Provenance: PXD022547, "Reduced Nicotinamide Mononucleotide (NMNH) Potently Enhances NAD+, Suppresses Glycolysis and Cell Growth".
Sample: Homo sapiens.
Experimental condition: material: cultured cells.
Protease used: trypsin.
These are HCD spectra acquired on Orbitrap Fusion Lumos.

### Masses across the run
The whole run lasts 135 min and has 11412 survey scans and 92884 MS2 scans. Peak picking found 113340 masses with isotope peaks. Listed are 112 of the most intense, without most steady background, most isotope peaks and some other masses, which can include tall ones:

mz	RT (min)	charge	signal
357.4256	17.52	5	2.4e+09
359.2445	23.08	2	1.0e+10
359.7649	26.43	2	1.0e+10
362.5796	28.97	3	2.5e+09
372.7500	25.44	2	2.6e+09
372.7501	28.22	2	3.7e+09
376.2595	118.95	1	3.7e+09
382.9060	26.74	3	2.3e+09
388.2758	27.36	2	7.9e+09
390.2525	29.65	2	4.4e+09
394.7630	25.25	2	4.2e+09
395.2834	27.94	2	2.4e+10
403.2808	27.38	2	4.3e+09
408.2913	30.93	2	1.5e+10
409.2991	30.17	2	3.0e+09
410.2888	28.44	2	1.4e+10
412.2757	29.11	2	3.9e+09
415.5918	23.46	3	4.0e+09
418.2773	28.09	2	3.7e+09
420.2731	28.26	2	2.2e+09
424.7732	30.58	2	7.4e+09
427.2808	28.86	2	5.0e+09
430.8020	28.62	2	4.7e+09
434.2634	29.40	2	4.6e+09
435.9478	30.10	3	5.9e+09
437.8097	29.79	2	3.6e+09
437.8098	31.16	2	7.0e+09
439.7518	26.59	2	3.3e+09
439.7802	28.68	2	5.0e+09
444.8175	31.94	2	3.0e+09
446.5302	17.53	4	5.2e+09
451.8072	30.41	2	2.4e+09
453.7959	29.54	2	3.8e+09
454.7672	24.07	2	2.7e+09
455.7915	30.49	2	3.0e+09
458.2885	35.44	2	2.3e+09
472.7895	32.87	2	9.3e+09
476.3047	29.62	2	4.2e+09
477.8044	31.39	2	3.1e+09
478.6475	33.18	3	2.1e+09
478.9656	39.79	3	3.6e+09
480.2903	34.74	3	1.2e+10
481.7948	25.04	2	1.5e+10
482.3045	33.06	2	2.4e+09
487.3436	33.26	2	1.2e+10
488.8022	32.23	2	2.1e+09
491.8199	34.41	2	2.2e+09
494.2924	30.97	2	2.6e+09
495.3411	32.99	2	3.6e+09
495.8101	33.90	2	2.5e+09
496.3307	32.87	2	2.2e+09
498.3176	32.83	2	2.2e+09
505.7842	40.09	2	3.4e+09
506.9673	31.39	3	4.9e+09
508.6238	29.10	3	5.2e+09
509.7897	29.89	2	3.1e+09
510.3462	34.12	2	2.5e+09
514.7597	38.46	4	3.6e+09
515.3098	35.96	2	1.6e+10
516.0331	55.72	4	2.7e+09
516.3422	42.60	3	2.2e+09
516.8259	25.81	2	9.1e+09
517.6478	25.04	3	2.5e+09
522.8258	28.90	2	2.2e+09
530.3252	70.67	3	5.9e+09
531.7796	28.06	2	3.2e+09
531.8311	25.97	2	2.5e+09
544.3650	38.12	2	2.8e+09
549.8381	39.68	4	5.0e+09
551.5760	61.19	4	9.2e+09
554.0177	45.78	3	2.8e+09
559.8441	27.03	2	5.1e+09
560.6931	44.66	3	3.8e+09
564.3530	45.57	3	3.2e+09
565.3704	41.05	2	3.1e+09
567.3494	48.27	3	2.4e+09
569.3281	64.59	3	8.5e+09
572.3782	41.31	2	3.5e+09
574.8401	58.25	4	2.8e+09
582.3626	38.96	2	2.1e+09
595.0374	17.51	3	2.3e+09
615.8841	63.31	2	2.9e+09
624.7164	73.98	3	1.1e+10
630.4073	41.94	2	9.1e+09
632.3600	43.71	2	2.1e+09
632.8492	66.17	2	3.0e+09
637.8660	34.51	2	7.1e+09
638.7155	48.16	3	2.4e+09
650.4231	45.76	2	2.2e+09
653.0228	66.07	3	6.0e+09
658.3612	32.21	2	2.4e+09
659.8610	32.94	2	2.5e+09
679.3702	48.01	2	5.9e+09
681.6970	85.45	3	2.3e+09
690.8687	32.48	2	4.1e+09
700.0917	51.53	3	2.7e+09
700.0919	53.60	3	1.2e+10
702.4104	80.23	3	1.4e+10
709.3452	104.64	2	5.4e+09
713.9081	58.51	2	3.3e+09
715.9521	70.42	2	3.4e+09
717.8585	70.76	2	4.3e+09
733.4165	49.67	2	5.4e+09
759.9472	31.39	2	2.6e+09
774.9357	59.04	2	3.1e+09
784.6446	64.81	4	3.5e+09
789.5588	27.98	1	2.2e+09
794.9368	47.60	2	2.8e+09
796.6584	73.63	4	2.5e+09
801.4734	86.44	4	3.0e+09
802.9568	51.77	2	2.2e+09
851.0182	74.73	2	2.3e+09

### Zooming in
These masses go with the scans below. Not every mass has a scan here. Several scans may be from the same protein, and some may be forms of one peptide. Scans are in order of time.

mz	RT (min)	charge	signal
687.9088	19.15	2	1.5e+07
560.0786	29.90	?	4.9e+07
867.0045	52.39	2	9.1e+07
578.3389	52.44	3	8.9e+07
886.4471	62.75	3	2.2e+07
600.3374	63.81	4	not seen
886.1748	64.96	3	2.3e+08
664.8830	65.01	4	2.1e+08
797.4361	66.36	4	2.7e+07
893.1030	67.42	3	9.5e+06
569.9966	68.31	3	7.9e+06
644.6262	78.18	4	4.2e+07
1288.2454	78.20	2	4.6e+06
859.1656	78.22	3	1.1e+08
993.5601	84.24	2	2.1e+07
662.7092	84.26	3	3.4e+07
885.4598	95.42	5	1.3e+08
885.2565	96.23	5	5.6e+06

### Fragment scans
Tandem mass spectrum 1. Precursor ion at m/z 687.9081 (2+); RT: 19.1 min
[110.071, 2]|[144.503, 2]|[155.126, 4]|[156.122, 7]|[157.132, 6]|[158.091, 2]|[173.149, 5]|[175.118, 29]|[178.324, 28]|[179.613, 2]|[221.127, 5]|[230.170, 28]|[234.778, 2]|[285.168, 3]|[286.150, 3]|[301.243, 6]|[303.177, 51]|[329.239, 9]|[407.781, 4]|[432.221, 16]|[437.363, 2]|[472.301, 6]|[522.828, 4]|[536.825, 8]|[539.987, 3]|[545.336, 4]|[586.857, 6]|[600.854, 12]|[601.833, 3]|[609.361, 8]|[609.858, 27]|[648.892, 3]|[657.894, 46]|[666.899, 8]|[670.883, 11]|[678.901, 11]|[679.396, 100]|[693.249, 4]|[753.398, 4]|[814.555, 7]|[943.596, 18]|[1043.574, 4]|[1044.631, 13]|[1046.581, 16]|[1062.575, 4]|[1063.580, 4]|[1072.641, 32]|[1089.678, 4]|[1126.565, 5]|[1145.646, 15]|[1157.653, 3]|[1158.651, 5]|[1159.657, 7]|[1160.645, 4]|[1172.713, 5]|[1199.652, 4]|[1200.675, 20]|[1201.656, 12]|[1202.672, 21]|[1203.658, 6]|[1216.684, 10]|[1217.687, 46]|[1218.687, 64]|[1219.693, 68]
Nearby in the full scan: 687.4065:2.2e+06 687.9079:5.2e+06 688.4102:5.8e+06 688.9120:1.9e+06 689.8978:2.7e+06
What it could be: {"[+229.1629]-VK[+229.1629]QEEQR": "high, 90%"}
From: Transforming acidic coiled-coil-containing protein 1 (TACC1, O75410)
Peak assignments: 158.091: y1-NH3 | 175.118: y1 | 230.170: tag ion | 285.168: y2-H2O | 286.150: y2-NH3 | 301.243: a1 | 303.177: y2 | 329.239: b1 | 432.221: y3 | 472.301: b4++ | 536.825: b5++ | 600.854: b6++ | 678.901: precursor-H2O++ | 679.396: precursor-NH3++ | 814.555: b3 | 943.596: b4 | 1046.581: y6 | 1072.641: b5

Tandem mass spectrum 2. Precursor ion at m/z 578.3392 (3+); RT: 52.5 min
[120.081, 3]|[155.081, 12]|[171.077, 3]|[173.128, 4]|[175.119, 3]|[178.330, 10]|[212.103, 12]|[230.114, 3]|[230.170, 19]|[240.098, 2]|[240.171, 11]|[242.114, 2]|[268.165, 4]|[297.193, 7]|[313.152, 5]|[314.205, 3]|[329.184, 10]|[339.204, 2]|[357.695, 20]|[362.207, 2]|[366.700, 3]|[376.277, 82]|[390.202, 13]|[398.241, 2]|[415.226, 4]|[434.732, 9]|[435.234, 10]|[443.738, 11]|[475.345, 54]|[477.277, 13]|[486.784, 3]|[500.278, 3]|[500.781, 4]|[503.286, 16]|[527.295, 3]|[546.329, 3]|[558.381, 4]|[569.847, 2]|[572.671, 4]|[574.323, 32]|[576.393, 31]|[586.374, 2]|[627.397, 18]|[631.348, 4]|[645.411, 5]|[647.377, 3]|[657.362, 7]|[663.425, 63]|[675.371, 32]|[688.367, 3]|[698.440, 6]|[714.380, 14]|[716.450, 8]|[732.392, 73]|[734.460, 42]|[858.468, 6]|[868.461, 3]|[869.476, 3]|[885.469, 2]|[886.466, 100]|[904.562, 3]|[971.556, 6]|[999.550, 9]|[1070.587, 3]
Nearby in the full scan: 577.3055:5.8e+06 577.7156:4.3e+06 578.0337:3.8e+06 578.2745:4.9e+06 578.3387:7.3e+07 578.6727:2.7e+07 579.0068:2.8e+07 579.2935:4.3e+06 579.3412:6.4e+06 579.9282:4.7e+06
What it could be: {"[+229.1629]-C[+57.0215]LATGPGIASTVK[+229.1629]": "very high, 99%"}
From: Filamin-B (FLNB, O75369)
Peak assignments: 155.081: internal GP | 212.103: internal GPG | 230.114: internal ATG | 230.170: tag ion | 268.165: internal PGI | 313.152: internal TGPG | 329.184: internal GIAS | 339.204: internal PGIA | 362.207: a1 | 376.277: y1 | 390.202: b1 | 475.345: y2 | 503.286: b2 | 546.329: a3 | 558.381: y3-H2O | 572.671: precursor-NH3+++ | 574.323: b3 | 576.393: y3 | 645.411: y4-H2O | 647.377: a4 | 657.362: b4-H2O | 663.425: y4 | 675.371: b4 | 714.380: b5-H2O | 716.450: y5-H2O | 732.392: b5 | 734.460: y5 | 858.468: a7 | 868.461: b7-H2O | 886.466: b7 | 904.562: y7 | 971.556: a8 | 999.550: b8 | 1070.587: b9

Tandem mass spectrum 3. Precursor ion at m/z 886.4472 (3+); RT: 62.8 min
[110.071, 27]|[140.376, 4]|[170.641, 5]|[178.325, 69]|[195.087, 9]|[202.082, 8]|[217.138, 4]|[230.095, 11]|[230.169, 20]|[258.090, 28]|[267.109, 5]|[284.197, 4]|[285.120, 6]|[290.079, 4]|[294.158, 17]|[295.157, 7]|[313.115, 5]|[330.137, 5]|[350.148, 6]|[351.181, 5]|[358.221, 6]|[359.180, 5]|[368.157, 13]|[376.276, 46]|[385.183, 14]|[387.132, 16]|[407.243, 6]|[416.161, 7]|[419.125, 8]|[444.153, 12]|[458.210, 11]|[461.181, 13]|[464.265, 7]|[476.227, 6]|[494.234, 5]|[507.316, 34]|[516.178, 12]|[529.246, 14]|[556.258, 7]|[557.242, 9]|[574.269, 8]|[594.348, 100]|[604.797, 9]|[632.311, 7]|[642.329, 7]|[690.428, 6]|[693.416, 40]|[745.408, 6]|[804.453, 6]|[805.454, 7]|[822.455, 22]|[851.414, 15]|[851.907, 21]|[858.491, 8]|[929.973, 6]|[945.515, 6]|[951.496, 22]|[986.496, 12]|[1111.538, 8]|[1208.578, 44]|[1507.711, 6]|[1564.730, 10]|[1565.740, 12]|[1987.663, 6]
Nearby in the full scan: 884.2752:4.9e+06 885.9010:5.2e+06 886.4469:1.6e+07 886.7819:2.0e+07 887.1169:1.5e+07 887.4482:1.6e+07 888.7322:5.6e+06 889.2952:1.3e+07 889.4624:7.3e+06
What it could be: {"AGSNMLLIGVHGPTTPC[+57.0215]EEVSMK[+229.1629]": "very high, 99%"}
From: Filamin-B (FLNB, O75369)
Peak assignments: 110.071: Imm-H | 195.087: internal HG | 202.082: internal SN | 230.095: internal PC[+57.0215]-CO | 230.169: tag ion | 258.090: internal PC[+57.0215] | 284.197: internal LIG | 290.079: internal C[+57.0215]E | 294.158: internal GVH | 313.115: b4-NH3 | 330.137: b4 | 376.276: y1 | 387.132: internal PC[+57.0215]E | 407.243: internal IGVH | 419.125: internal C[+57.0215]EE | 444.153: b5-NH3 | 461.181: b5 | 507.316: y2 | 516.178: internal PC[+57.0215]EE | 556.258: b6-H2O | 557.242: b6-NH3 | 574.269: b6 | 594.348: y3 | 604.797: y8++ | 693.416: y4 | 804.453: y5-H2O | 822.455: y5 | 851.414: y13++ | 951.496: y6 | 1111.538: y7 | 1208.578: y8 | 1507.711: y11 | 1564.730: y12 | 1565.740: y12 isotope

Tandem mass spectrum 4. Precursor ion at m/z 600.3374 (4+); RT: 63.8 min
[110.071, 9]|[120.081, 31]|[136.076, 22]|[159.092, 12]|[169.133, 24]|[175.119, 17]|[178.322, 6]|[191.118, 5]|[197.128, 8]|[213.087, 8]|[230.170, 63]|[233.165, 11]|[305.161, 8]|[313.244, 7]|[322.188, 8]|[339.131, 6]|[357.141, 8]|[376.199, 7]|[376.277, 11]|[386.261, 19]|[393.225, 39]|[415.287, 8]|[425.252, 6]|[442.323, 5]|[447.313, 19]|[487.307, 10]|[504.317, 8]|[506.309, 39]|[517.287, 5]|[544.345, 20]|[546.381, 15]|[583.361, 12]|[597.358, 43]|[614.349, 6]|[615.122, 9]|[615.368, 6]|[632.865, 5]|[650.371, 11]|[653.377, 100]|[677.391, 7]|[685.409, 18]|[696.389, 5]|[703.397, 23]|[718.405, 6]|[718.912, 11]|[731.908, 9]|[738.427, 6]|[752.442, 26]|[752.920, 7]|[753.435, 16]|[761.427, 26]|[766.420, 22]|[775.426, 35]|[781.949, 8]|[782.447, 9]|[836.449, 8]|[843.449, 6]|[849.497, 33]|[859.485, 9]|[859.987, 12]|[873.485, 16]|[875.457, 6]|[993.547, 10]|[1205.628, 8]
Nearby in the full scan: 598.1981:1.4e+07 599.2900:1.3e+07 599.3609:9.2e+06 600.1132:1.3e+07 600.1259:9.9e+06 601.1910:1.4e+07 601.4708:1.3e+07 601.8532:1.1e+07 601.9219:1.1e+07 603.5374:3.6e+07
What it could be: {"WK[+229.1629]YEK[+229.1629]PDGSPVFIAFR": "very high, 99%"}
From: CD166 antigen (ALCAM, Q13740)
Peak assignments: 120.081: Imm-F | 136.076: Imm-Y | 159.092: Imm-W | 169.133: internal PV-CO | 175.119: y1 | 197.128: internal PV | 213.087: internal PD | 230.170: tag ion | 305.161: y2-NH3 | 322.188: y2 | 357.141: internal PDGS | 376.199: y3-NH3 | 393.225: y3 | 425.252: y7++ | 487.307: internal EK[+229.1629] | 506.309: y4 | 517.287: b9+++ | 544.345: b2 | 597.358: b5++ | 650.371: internal K[+229.1629]YE | 653.377: y5 | 703.397: b7++ | 731.908: b8++ | 752.442: y6 | 766.420: b9-H2O++ | 775.426: b9++ | 781.949: y12++ | 782.447: y12++ isotope | 836.449: b4 | 849.497: y7 | 873.485: b11++ | 993.547: y9 | 1205.628: y11

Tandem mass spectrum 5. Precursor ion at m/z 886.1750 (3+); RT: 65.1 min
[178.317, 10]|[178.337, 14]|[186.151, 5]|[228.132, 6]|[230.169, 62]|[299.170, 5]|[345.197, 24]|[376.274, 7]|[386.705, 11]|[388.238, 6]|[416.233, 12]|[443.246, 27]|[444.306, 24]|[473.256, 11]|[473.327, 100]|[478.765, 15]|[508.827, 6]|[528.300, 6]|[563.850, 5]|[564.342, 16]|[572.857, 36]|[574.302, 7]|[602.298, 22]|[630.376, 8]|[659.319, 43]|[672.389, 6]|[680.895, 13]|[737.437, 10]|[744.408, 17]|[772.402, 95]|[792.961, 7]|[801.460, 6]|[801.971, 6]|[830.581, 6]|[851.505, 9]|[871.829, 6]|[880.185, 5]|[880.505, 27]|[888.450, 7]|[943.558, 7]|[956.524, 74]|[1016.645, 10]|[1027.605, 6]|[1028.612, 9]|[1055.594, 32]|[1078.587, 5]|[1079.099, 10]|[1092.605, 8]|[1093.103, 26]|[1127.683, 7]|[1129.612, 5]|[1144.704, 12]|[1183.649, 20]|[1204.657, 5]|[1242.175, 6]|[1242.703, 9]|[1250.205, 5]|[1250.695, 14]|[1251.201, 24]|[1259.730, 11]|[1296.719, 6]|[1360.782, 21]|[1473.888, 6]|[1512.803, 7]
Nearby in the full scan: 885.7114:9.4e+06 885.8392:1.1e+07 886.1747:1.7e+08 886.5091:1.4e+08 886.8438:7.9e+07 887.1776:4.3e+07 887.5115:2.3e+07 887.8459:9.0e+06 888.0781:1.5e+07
What it could be: {"[+229.1629]-DAGEGLLAVQITDQEGK[+229.1629]PK[+229.1629]": "very high, 99%"}
From: Filamin-B (FLNB, O75369)
Peak assignments: 228.132: internal VQ | 230.169: tag ion | 299.170: internal AVQ | 345.197: b1 | 376.274: y1 | 388.238: a2 | 416.233: b2 | 444.306: y4++ | 473.256: b3 | 473.327: y2 | 508.827: y5++ | 563.850: y6-H2O++ | 564.342: y6-NH3++ | 572.857: y6++ | 574.302: a4 | 602.298: b4 | 630.376: y7++ | 659.319: b5 | 672.389: internal QEGK[+229.1629] | 680.895: y8++ | 737.437: y9++ | 744.408: a6 | 772.402: b6 | 792.961: y10-NH3++ | 801.460: y10++ | 830.581: y3 | 880.505: precursor-NH3+++ | 956.524: b8 | 1016.645: y5 | 1055.594: b9 | 1092.605: b17++ | 1127.683: y6-NH3 | 1144.704: y6 | 1183.649: b10 | 1242.703: y7-NH3 | 1259.730: y7 | 1296.719: b11 | 1360.782: y8 | 1512.803: b13

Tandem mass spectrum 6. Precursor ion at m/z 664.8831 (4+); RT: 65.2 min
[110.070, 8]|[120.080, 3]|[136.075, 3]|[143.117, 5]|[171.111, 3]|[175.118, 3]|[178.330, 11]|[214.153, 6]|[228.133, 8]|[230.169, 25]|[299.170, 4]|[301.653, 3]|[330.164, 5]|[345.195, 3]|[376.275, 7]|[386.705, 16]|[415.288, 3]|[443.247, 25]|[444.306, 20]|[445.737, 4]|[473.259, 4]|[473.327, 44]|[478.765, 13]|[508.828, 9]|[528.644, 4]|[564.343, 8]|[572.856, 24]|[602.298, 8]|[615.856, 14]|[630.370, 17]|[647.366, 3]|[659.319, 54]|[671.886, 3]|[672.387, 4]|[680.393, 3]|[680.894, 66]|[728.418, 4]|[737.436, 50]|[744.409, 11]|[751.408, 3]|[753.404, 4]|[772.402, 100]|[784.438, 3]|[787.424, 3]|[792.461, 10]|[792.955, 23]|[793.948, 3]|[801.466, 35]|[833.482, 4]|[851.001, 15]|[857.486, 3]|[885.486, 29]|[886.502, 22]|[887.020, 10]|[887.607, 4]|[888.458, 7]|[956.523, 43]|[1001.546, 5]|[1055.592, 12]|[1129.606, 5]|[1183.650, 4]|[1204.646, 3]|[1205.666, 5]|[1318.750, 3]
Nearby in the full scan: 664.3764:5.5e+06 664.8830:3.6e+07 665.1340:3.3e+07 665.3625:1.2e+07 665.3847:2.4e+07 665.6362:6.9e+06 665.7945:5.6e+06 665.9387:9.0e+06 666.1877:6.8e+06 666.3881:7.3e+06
Same neutral mass as scan 5, at another charge and at about the same time. Recurring here: that scan's y2, y4++, y5++, y6++, y7++, y8++, y9++ and y10++.
What it could be: {"[+229.1629]-DAGEGLLAVQITDQEGK[+229.1629]PK[+229.1629]": "very high, 99%"}
From: Filamin-B (FLNB, O75369)
Peak assignments: 143.117: internal GL-CO | 171.111: internal GL | 228.133: internal VQ | 230.169: tag ion | 299.170: internal AVQ | 330.164: internal ITD | 345.195: b1 | 376.275: y1 | 415.288: internal GK[+229.1629] | 444.306: y4++ | 473.259: b3 | 473.327: y2 | 508.828: y5++ | 564.343: y6-NH3++ | 572.856: y6++ | 602.298: b4 | 630.370: y7++ | 659.319: b5 | 671.886: y8-H2O++ | 672.387: y8-NH3++ | 680.894: y8++ | 737.436: y9++ | 744.409: a6 | 772.402: b6 | 792.461: y10-H2O++ | 792.955: y10-NH3++ | 801.466: y10++ | 851.001: y11++ | 857.486: a7 | 885.486: b7 | 887.607: y4 | 956.523: b8 | 1055.592: b9 | 1183.650: b10

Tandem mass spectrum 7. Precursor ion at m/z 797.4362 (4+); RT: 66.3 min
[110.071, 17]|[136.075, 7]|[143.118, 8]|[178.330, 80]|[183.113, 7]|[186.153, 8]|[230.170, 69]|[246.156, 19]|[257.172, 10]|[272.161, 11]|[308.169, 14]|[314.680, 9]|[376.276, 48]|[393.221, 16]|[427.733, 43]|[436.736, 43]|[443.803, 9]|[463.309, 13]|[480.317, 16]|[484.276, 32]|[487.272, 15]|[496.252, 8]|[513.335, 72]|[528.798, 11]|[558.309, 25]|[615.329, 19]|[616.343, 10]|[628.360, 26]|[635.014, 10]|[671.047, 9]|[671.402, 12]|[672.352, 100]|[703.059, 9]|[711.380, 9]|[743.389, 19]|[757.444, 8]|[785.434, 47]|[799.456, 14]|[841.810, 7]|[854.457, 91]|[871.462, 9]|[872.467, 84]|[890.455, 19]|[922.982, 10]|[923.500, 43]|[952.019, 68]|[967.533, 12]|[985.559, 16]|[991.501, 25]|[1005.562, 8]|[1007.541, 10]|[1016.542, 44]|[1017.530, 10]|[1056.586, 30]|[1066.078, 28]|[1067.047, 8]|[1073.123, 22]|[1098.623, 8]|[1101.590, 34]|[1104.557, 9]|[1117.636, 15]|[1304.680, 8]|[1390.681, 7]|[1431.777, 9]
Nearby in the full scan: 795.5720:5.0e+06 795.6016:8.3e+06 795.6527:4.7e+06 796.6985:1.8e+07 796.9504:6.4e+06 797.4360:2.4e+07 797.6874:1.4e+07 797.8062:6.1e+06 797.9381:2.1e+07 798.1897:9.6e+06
What it could be: {"[+229.1629]-EAGAGGLSIAVEGPSK[+229.1629]AEITFDDHK[+229.1629]": "very high, 99%"}
From: Filamin-B (FLNB, O75369)
Peak assignments: 110.071: Imm-H | 230.170: tag ion | 257.172: y2++ | 272.161: internal SIA | 314.680: y3++ | 376.276: y1 | 487.272: b3 | 496.252: y6++ | 513.335: y2 | 558.309: b4 | 615.329: b5 | 628.360: y3 | 635.014: y13+++ | 672.352: b6 | 743.389: y4 | 757.444: a7 | 785.434: b7 | 854.457: b8-H2O | 872.467: b8 | 890.455: y5 | 923.500: y12++ | 952.019: y13++ | 967.533: b9-H2O | 985.559: b9 | 991.501: y6 | 1007.541: y14-H2O++ | 1016.542: y14++ | 1056.586: b10 | 1066.078: y15++ | 1098.623: b19++ | 1101.590: y16++ | 1304.680: y9

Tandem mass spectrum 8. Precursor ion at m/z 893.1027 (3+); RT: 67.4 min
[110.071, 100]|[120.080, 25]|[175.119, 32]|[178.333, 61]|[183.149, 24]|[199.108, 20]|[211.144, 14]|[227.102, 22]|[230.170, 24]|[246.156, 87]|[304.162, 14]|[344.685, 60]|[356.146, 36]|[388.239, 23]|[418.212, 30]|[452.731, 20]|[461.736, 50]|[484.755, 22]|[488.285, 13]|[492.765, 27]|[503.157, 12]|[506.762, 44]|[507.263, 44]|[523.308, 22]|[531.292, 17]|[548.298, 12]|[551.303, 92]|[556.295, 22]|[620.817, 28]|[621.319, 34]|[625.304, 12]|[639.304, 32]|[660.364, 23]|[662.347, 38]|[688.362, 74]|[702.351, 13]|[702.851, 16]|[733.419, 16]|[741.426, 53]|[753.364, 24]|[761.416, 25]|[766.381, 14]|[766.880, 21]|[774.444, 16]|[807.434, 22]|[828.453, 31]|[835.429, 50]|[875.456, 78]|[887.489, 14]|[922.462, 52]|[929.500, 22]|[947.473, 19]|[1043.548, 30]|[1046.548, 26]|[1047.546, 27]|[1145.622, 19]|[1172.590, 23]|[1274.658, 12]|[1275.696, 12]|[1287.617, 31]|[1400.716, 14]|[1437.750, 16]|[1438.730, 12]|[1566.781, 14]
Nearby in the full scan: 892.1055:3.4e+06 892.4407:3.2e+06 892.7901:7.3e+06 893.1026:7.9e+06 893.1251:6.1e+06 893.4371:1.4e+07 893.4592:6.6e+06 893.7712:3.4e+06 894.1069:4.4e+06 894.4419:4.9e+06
What it could be: {"[+229.1629]-ASYHFSPEELDENTSPLLGDAR": "very high, 99%"}
From: Transforming acidic coiled-coil-containing protein 1 (TACC1, O75410)
Peak assignments: 110.071: Imm-H | 120.080: Imm-F | 175.119: y1 | 183.149: internal PL-CO | 199.108: internal PE-CO | 211.144: internal PL | 227.102: internal PE | 230.170: tag ion | 246.156: y2 | 344.685: b4++ | 356.146: internal PEE | 388.239: b2 | 452.731: b6-H2O++ | 461.736: b6++ | 523.308: a3 | 531.292: y5 | 551.303: b3 | 639.304: b9++ | 660.364: a4 | 688.362: b4 | 741.426: y7 | 753.364: b11++ | 807.434: a5 | 828.453: y8 | 835.429: b5 | 922.462: b6 | 929.500: y9 | 1043.548: y10 | 1172.590: y11 | 1287.617: y12

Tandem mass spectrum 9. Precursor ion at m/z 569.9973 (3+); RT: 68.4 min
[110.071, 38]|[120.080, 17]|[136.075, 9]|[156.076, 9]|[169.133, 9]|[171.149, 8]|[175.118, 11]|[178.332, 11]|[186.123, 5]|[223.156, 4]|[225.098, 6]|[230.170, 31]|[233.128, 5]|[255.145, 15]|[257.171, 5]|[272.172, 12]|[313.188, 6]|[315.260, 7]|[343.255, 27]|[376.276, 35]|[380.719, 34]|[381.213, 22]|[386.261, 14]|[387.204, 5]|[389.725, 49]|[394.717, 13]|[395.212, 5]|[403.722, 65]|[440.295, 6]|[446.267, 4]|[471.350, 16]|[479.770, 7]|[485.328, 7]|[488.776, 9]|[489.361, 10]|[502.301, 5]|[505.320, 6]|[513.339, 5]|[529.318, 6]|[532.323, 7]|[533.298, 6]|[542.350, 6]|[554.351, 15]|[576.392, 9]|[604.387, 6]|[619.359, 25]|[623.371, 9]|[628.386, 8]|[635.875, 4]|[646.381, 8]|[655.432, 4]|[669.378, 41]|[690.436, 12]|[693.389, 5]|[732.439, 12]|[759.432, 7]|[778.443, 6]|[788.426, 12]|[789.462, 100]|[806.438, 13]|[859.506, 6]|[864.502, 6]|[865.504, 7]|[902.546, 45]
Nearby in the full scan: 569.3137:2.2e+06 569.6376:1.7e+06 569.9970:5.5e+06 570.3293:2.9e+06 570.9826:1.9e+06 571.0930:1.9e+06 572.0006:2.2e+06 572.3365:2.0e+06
What it could be: {"[+229.1629]-LPNN[+0.9840]HIGISFIPR": "very high, 98%"}
From: Filamin-B (FLNB, O75369)
Peak assignments: 110.071: Imm-H | 120.080: Imm-F | 175.118: y1 | 230.170: tag ion | 255.145: y2-NH3 | 272.172: y2 | 315.260: a1 | 343.255: b1 | 394.717: b5-H2O++ | 395.212: b5-NH3++ | 403.722: b5++ | 479.770: b7-H2O++ | 488.776: b7++ | 532.323: y4 | 554.351: b3 | 619.359: y5 | 669.378: b4 | 732.439: y6 | 778.443: a5 | 788.426: b5-H2O | 789.462: y7 | 806.438: b5 | 902.546: y8

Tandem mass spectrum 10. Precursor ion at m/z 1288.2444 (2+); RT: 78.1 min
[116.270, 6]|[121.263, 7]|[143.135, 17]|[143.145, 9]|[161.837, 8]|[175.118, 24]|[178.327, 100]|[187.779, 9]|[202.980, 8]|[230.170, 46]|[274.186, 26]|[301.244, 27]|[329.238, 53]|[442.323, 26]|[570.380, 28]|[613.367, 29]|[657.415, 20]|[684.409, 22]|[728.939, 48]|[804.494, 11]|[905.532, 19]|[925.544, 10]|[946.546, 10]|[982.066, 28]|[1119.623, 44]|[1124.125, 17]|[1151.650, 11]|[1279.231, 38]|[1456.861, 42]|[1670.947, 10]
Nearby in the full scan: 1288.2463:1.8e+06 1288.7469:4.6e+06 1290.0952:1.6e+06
What it could be: {"[+229.1629]-VLQSFTVDSSK[+229.1629]AGLAPLEVR": "very high, 99%"}
From: Filamin-B (FLNB, O75369)
Peak assignments: 175.118: y1 | 230.170: tag ion | 274.186: y2 | 301.244: a1 | 329.238: b1 | 442.323: b2 | 570.380: b3 | 613.367: y5 | 657.415: b4 | 684.409: y6 | 728.939: y12++ | 804.494: b5 | 905.532: b6 | 925.544: y9 | 946.546: b14++ | 982.066: b15++ | 1119.623: b8 | 1124.125: y19++ | 1151.650: b18++ | 1279.231: precursor-H2O++ | 1456.861: y12 | 1670.947: y14

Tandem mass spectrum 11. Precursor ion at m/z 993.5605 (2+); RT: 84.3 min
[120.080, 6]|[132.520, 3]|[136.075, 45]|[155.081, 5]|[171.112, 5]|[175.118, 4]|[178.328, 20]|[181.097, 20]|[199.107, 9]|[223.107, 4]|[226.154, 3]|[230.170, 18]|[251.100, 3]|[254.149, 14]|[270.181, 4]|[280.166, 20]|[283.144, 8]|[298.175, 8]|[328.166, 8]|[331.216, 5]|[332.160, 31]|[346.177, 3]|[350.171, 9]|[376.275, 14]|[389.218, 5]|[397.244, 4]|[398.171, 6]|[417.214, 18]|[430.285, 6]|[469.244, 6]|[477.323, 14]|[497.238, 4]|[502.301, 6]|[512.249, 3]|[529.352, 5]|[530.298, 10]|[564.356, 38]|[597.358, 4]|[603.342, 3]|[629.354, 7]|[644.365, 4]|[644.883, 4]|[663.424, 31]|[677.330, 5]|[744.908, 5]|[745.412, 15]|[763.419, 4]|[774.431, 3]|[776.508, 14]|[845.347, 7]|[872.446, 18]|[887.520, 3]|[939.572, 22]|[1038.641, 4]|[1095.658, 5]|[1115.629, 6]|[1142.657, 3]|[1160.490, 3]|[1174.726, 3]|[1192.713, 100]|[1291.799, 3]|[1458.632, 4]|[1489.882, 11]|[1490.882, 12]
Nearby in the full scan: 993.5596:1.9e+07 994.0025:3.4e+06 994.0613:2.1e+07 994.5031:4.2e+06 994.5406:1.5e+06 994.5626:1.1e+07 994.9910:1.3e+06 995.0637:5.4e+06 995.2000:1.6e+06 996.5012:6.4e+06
What it could be: {"VSYFPTVPGVYIVSTK[+229.1629]": "very high, 99%"}
From: Filamin-B (FLNB, O75369)
Peak assignments: 120.080: Imm-F | 136.075: Imm-Y | 155.081: internal PG | 171.112: internal PT-CO | 181.097: internal PT-H2O | 199.107: internal PT | 223.107: internal SY-CO | 230.170: tag ion | 251.100: internal SY | 254.149: internal VPG | 280.166: internal PTV-H2O | 298.175: internal PTV | 328.166: internal FPT-H2O | 332.160: b3-H2O | 346.177: internal FPT | 350.171: b3 | 376.275: y1 | 398.171: internal SYF | 417.214: internal PGVY | 469.244: a4 | 477.323: y2 | 497.238: b4 | 530.298: internal PGVYI | 564.356: y3 | 663.424: y4 | 677.330: b6-H2O | 776.508: y5 | 939.572: y6 | 1038.641: y7 | 1095.658: y8 | 1192.713: y9 | 1489.882: y12 | 1490.882: y12 isotope

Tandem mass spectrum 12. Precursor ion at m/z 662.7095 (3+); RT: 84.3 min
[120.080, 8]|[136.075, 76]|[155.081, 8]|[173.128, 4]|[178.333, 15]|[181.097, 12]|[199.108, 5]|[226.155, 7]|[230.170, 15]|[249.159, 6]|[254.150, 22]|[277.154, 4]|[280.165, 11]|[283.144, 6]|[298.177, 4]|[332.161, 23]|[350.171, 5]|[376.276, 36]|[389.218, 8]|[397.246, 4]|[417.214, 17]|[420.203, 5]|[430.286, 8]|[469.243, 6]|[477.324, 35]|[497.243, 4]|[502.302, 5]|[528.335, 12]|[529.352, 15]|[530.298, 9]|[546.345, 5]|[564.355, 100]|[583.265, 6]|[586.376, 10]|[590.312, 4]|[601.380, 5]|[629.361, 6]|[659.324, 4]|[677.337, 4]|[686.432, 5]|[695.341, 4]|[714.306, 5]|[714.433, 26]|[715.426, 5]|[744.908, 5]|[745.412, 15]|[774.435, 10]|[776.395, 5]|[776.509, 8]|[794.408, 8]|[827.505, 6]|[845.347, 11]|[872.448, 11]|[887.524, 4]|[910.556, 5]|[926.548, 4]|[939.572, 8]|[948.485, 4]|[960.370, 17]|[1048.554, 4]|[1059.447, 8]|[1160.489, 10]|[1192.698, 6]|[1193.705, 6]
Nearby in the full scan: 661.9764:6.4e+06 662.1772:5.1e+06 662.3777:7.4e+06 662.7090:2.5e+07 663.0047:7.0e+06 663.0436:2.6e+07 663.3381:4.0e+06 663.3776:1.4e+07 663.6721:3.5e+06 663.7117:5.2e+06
The same neutral mass as scan 11, in a different charge state and at about the same time. Recurring here: scan 11's b3, b4, y1, y2, y3, y5 and y6.
What it could be: {"VSYFPTVPGVYIVSTK[+229.1629]": "very high, 99%"}
From: Filamin-B (FLNB, O75369)
Peak assignments: 120.080: Imm-F | 136.075: Imm-Y | 155.081: internal PG | 181.097: internal PT-H2O | 199.108: internal PT | 230.170: tag ion | 249.159: internal YI-CO | 254.150: internal VPG | 277.154: internal YI | 280.165: internal PTV-H2O | 298.177: internal PTV | 332.161: b3-H2O | 350.171: b3 | 376.276: y1 | 417.214: internal PGVY | 469.243: a4 | 477.324: y2 | 497.243: b4 | 530.298: internal PGVYI | 546.345: y3-H2O | 564.355: y3 | 677.337: b6-H2O | 695.341: b6 | 776.395: b7-H2O | 776.509: y5 | 794.408: b7 | 939.572: y6 | 948.485: b9

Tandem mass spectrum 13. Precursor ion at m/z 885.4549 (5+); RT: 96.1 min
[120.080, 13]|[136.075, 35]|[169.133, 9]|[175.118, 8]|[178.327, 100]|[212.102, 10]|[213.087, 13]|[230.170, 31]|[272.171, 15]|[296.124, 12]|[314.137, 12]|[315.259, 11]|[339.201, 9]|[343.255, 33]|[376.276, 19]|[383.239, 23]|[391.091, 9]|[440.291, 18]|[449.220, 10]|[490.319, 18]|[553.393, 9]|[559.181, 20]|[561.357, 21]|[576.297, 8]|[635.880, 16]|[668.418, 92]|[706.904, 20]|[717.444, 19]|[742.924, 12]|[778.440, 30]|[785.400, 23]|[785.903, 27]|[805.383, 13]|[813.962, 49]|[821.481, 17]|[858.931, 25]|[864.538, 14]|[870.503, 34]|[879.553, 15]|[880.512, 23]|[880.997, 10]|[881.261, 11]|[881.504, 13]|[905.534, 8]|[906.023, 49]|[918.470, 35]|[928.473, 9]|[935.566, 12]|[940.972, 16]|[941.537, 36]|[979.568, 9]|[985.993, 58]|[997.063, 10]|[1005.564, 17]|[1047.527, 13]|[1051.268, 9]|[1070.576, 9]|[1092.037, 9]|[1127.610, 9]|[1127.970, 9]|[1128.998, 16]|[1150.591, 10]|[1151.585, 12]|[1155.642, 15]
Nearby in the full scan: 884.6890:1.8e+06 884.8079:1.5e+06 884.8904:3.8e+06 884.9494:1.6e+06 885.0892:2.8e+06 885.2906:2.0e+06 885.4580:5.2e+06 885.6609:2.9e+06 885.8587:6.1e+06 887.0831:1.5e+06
What it could be: {"[+229.1629]-YMGSHIPESPLQFYVNYPNSGSVSAYGPGLVYGVANK[+229.1629] picked at isotope +2": "high, 85%"}
From: Filamin-B (FLNB, O75369)
Peak assignments: 120.080: Imm-F | 136.075: Imm-Y | 230.170: tag ion | 376.276: y1 | 490.319: y2 | 561.357: y3 | 717.444: y5 | 785.400: b12++ | 785.903: b12++ isotope | 805.383: b5 | 858.931: b13++ | 880.512: y6 | 918.470: b6 | 979.568: y7

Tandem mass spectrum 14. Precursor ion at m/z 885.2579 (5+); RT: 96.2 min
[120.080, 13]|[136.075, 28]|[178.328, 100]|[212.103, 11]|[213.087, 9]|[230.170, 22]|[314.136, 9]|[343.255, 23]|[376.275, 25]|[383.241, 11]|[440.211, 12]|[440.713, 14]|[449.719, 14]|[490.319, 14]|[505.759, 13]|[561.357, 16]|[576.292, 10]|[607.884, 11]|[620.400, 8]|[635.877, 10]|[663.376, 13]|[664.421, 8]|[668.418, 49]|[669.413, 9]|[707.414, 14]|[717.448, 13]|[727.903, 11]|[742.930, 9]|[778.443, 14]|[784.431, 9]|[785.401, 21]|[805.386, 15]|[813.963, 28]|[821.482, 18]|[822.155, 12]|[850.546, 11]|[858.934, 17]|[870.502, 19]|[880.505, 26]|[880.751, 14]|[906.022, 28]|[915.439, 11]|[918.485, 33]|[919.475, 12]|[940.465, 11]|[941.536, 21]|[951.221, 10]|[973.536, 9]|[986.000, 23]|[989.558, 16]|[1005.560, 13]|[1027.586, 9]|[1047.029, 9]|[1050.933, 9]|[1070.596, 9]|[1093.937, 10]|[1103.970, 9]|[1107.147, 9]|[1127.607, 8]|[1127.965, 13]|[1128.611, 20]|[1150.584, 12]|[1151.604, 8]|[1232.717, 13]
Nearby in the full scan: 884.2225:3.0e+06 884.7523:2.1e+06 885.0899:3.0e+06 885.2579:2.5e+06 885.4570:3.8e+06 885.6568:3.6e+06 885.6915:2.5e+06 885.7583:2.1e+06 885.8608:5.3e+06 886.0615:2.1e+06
What it could be: {"[+229.1629]-YMGSHIPESPLQFYVNYPNSGSVSAYGPGLVYGVANK[+229.1629] picked at isotope +1": "high, 85%"}
From: Filamin-B (FLNB, O75369)
Peak assignments: 120.080: Imm-F | 136.075: Imm-Y | 212.103: internal GPG | 230.170: tag ion | 314.136: internal PES | 376.275: y1 | 490.319: y2 | 561.357: y3 | 717.448: y5 | 785.401: b12++ | 805.386: b5 | 858.934: b13++ | 880.505: y6 | 940.465: b14++ | 1047.029: b16++

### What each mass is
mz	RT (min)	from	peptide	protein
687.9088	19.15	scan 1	[+229.1629]-VK[+229.1629]QEEQR	TACC1
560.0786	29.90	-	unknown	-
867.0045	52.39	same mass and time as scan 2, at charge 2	[+229.1629]-C[+57.0215]LATGPGIASTVK[+229.1629]	FLNB
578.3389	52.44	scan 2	[+229.1629]-C[+57.0215]LATGPGIASTVK[+229.1629]	FLNB
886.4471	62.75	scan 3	AGSNMLLIGVHGPTTPC[+57.0215]EEVSMK[+229.1629]	FLNB
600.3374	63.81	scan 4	WK[+229.1629]YEK[+229.1629]PDGSPVFIAFR	ALCAM
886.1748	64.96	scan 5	[+229.1629]-DAGEGLLAVQITDQEGK[+229.1629]PK[+229.1629]	FLNB
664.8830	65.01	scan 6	[+229.1629]-DAGEGLLAVQITDQEGK[+229.1629]PK[+229.1629]	FLNB
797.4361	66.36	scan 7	[+229.1629]-EAGAGGLSIAVEGPSK[+229.1629]AEITFDDHK[+229.1629]	FLNB
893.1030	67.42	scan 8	[+229.1629]-ASYHFSPEELDENTSPLLGDAR	TACC1
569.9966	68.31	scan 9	[+229.1629]-LPNN[+0.9840]HIGISFIPR	FLNB
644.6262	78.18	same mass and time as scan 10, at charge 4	[+229.1629]-VLQSFTVDSSK[+229.1629]AGLAPLEVR	FLNB
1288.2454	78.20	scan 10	[+229.1629]-VLQSFTVDSSK[+229.1629]AGLAPLEVR	FLNB
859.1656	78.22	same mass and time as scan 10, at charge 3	[+229.1629]-VLQSFTVDSSK[+229.1629]AGLAPLEVR	FLNB
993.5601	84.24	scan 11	VSYFPTVPGVYIVSTK[+229.1629]	FLNB
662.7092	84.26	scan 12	VSYFPTVPGVYIVSTK[+229.1629]	FLNB
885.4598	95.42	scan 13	[+229.1629]-YMGSHIPESPLQFYVNYPNSGSVSAYGPGLVYGVANK[+229.1629] picked at isotope +2	FLNB
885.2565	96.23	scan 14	[+229.1629]-YMGSHIPESPLQFYVNYPNSGSVSAYGPGLVYGVANK[+229.1629] picked at isotope +1	FLNB

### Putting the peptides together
- Scans 1 and 8: 2 peptides of Transforming acidic coiled-coil-containing protein 1 (TACC1, O75410). These scans cover residues 262-283 and 723-729 of its 805 residues.
- Scans 2, 3, 5, 6, 7, 9, 10, 11, 12, 13 and 14: 8 peptides of Filamin-B (FLNB, O75369). These scans cover residues 1439-1458, 1546-1564, 1617-1629, 1802-1838, 1957-1969, 2059-2074, 2220-2244 and 2540-2562 of its 2602 residues.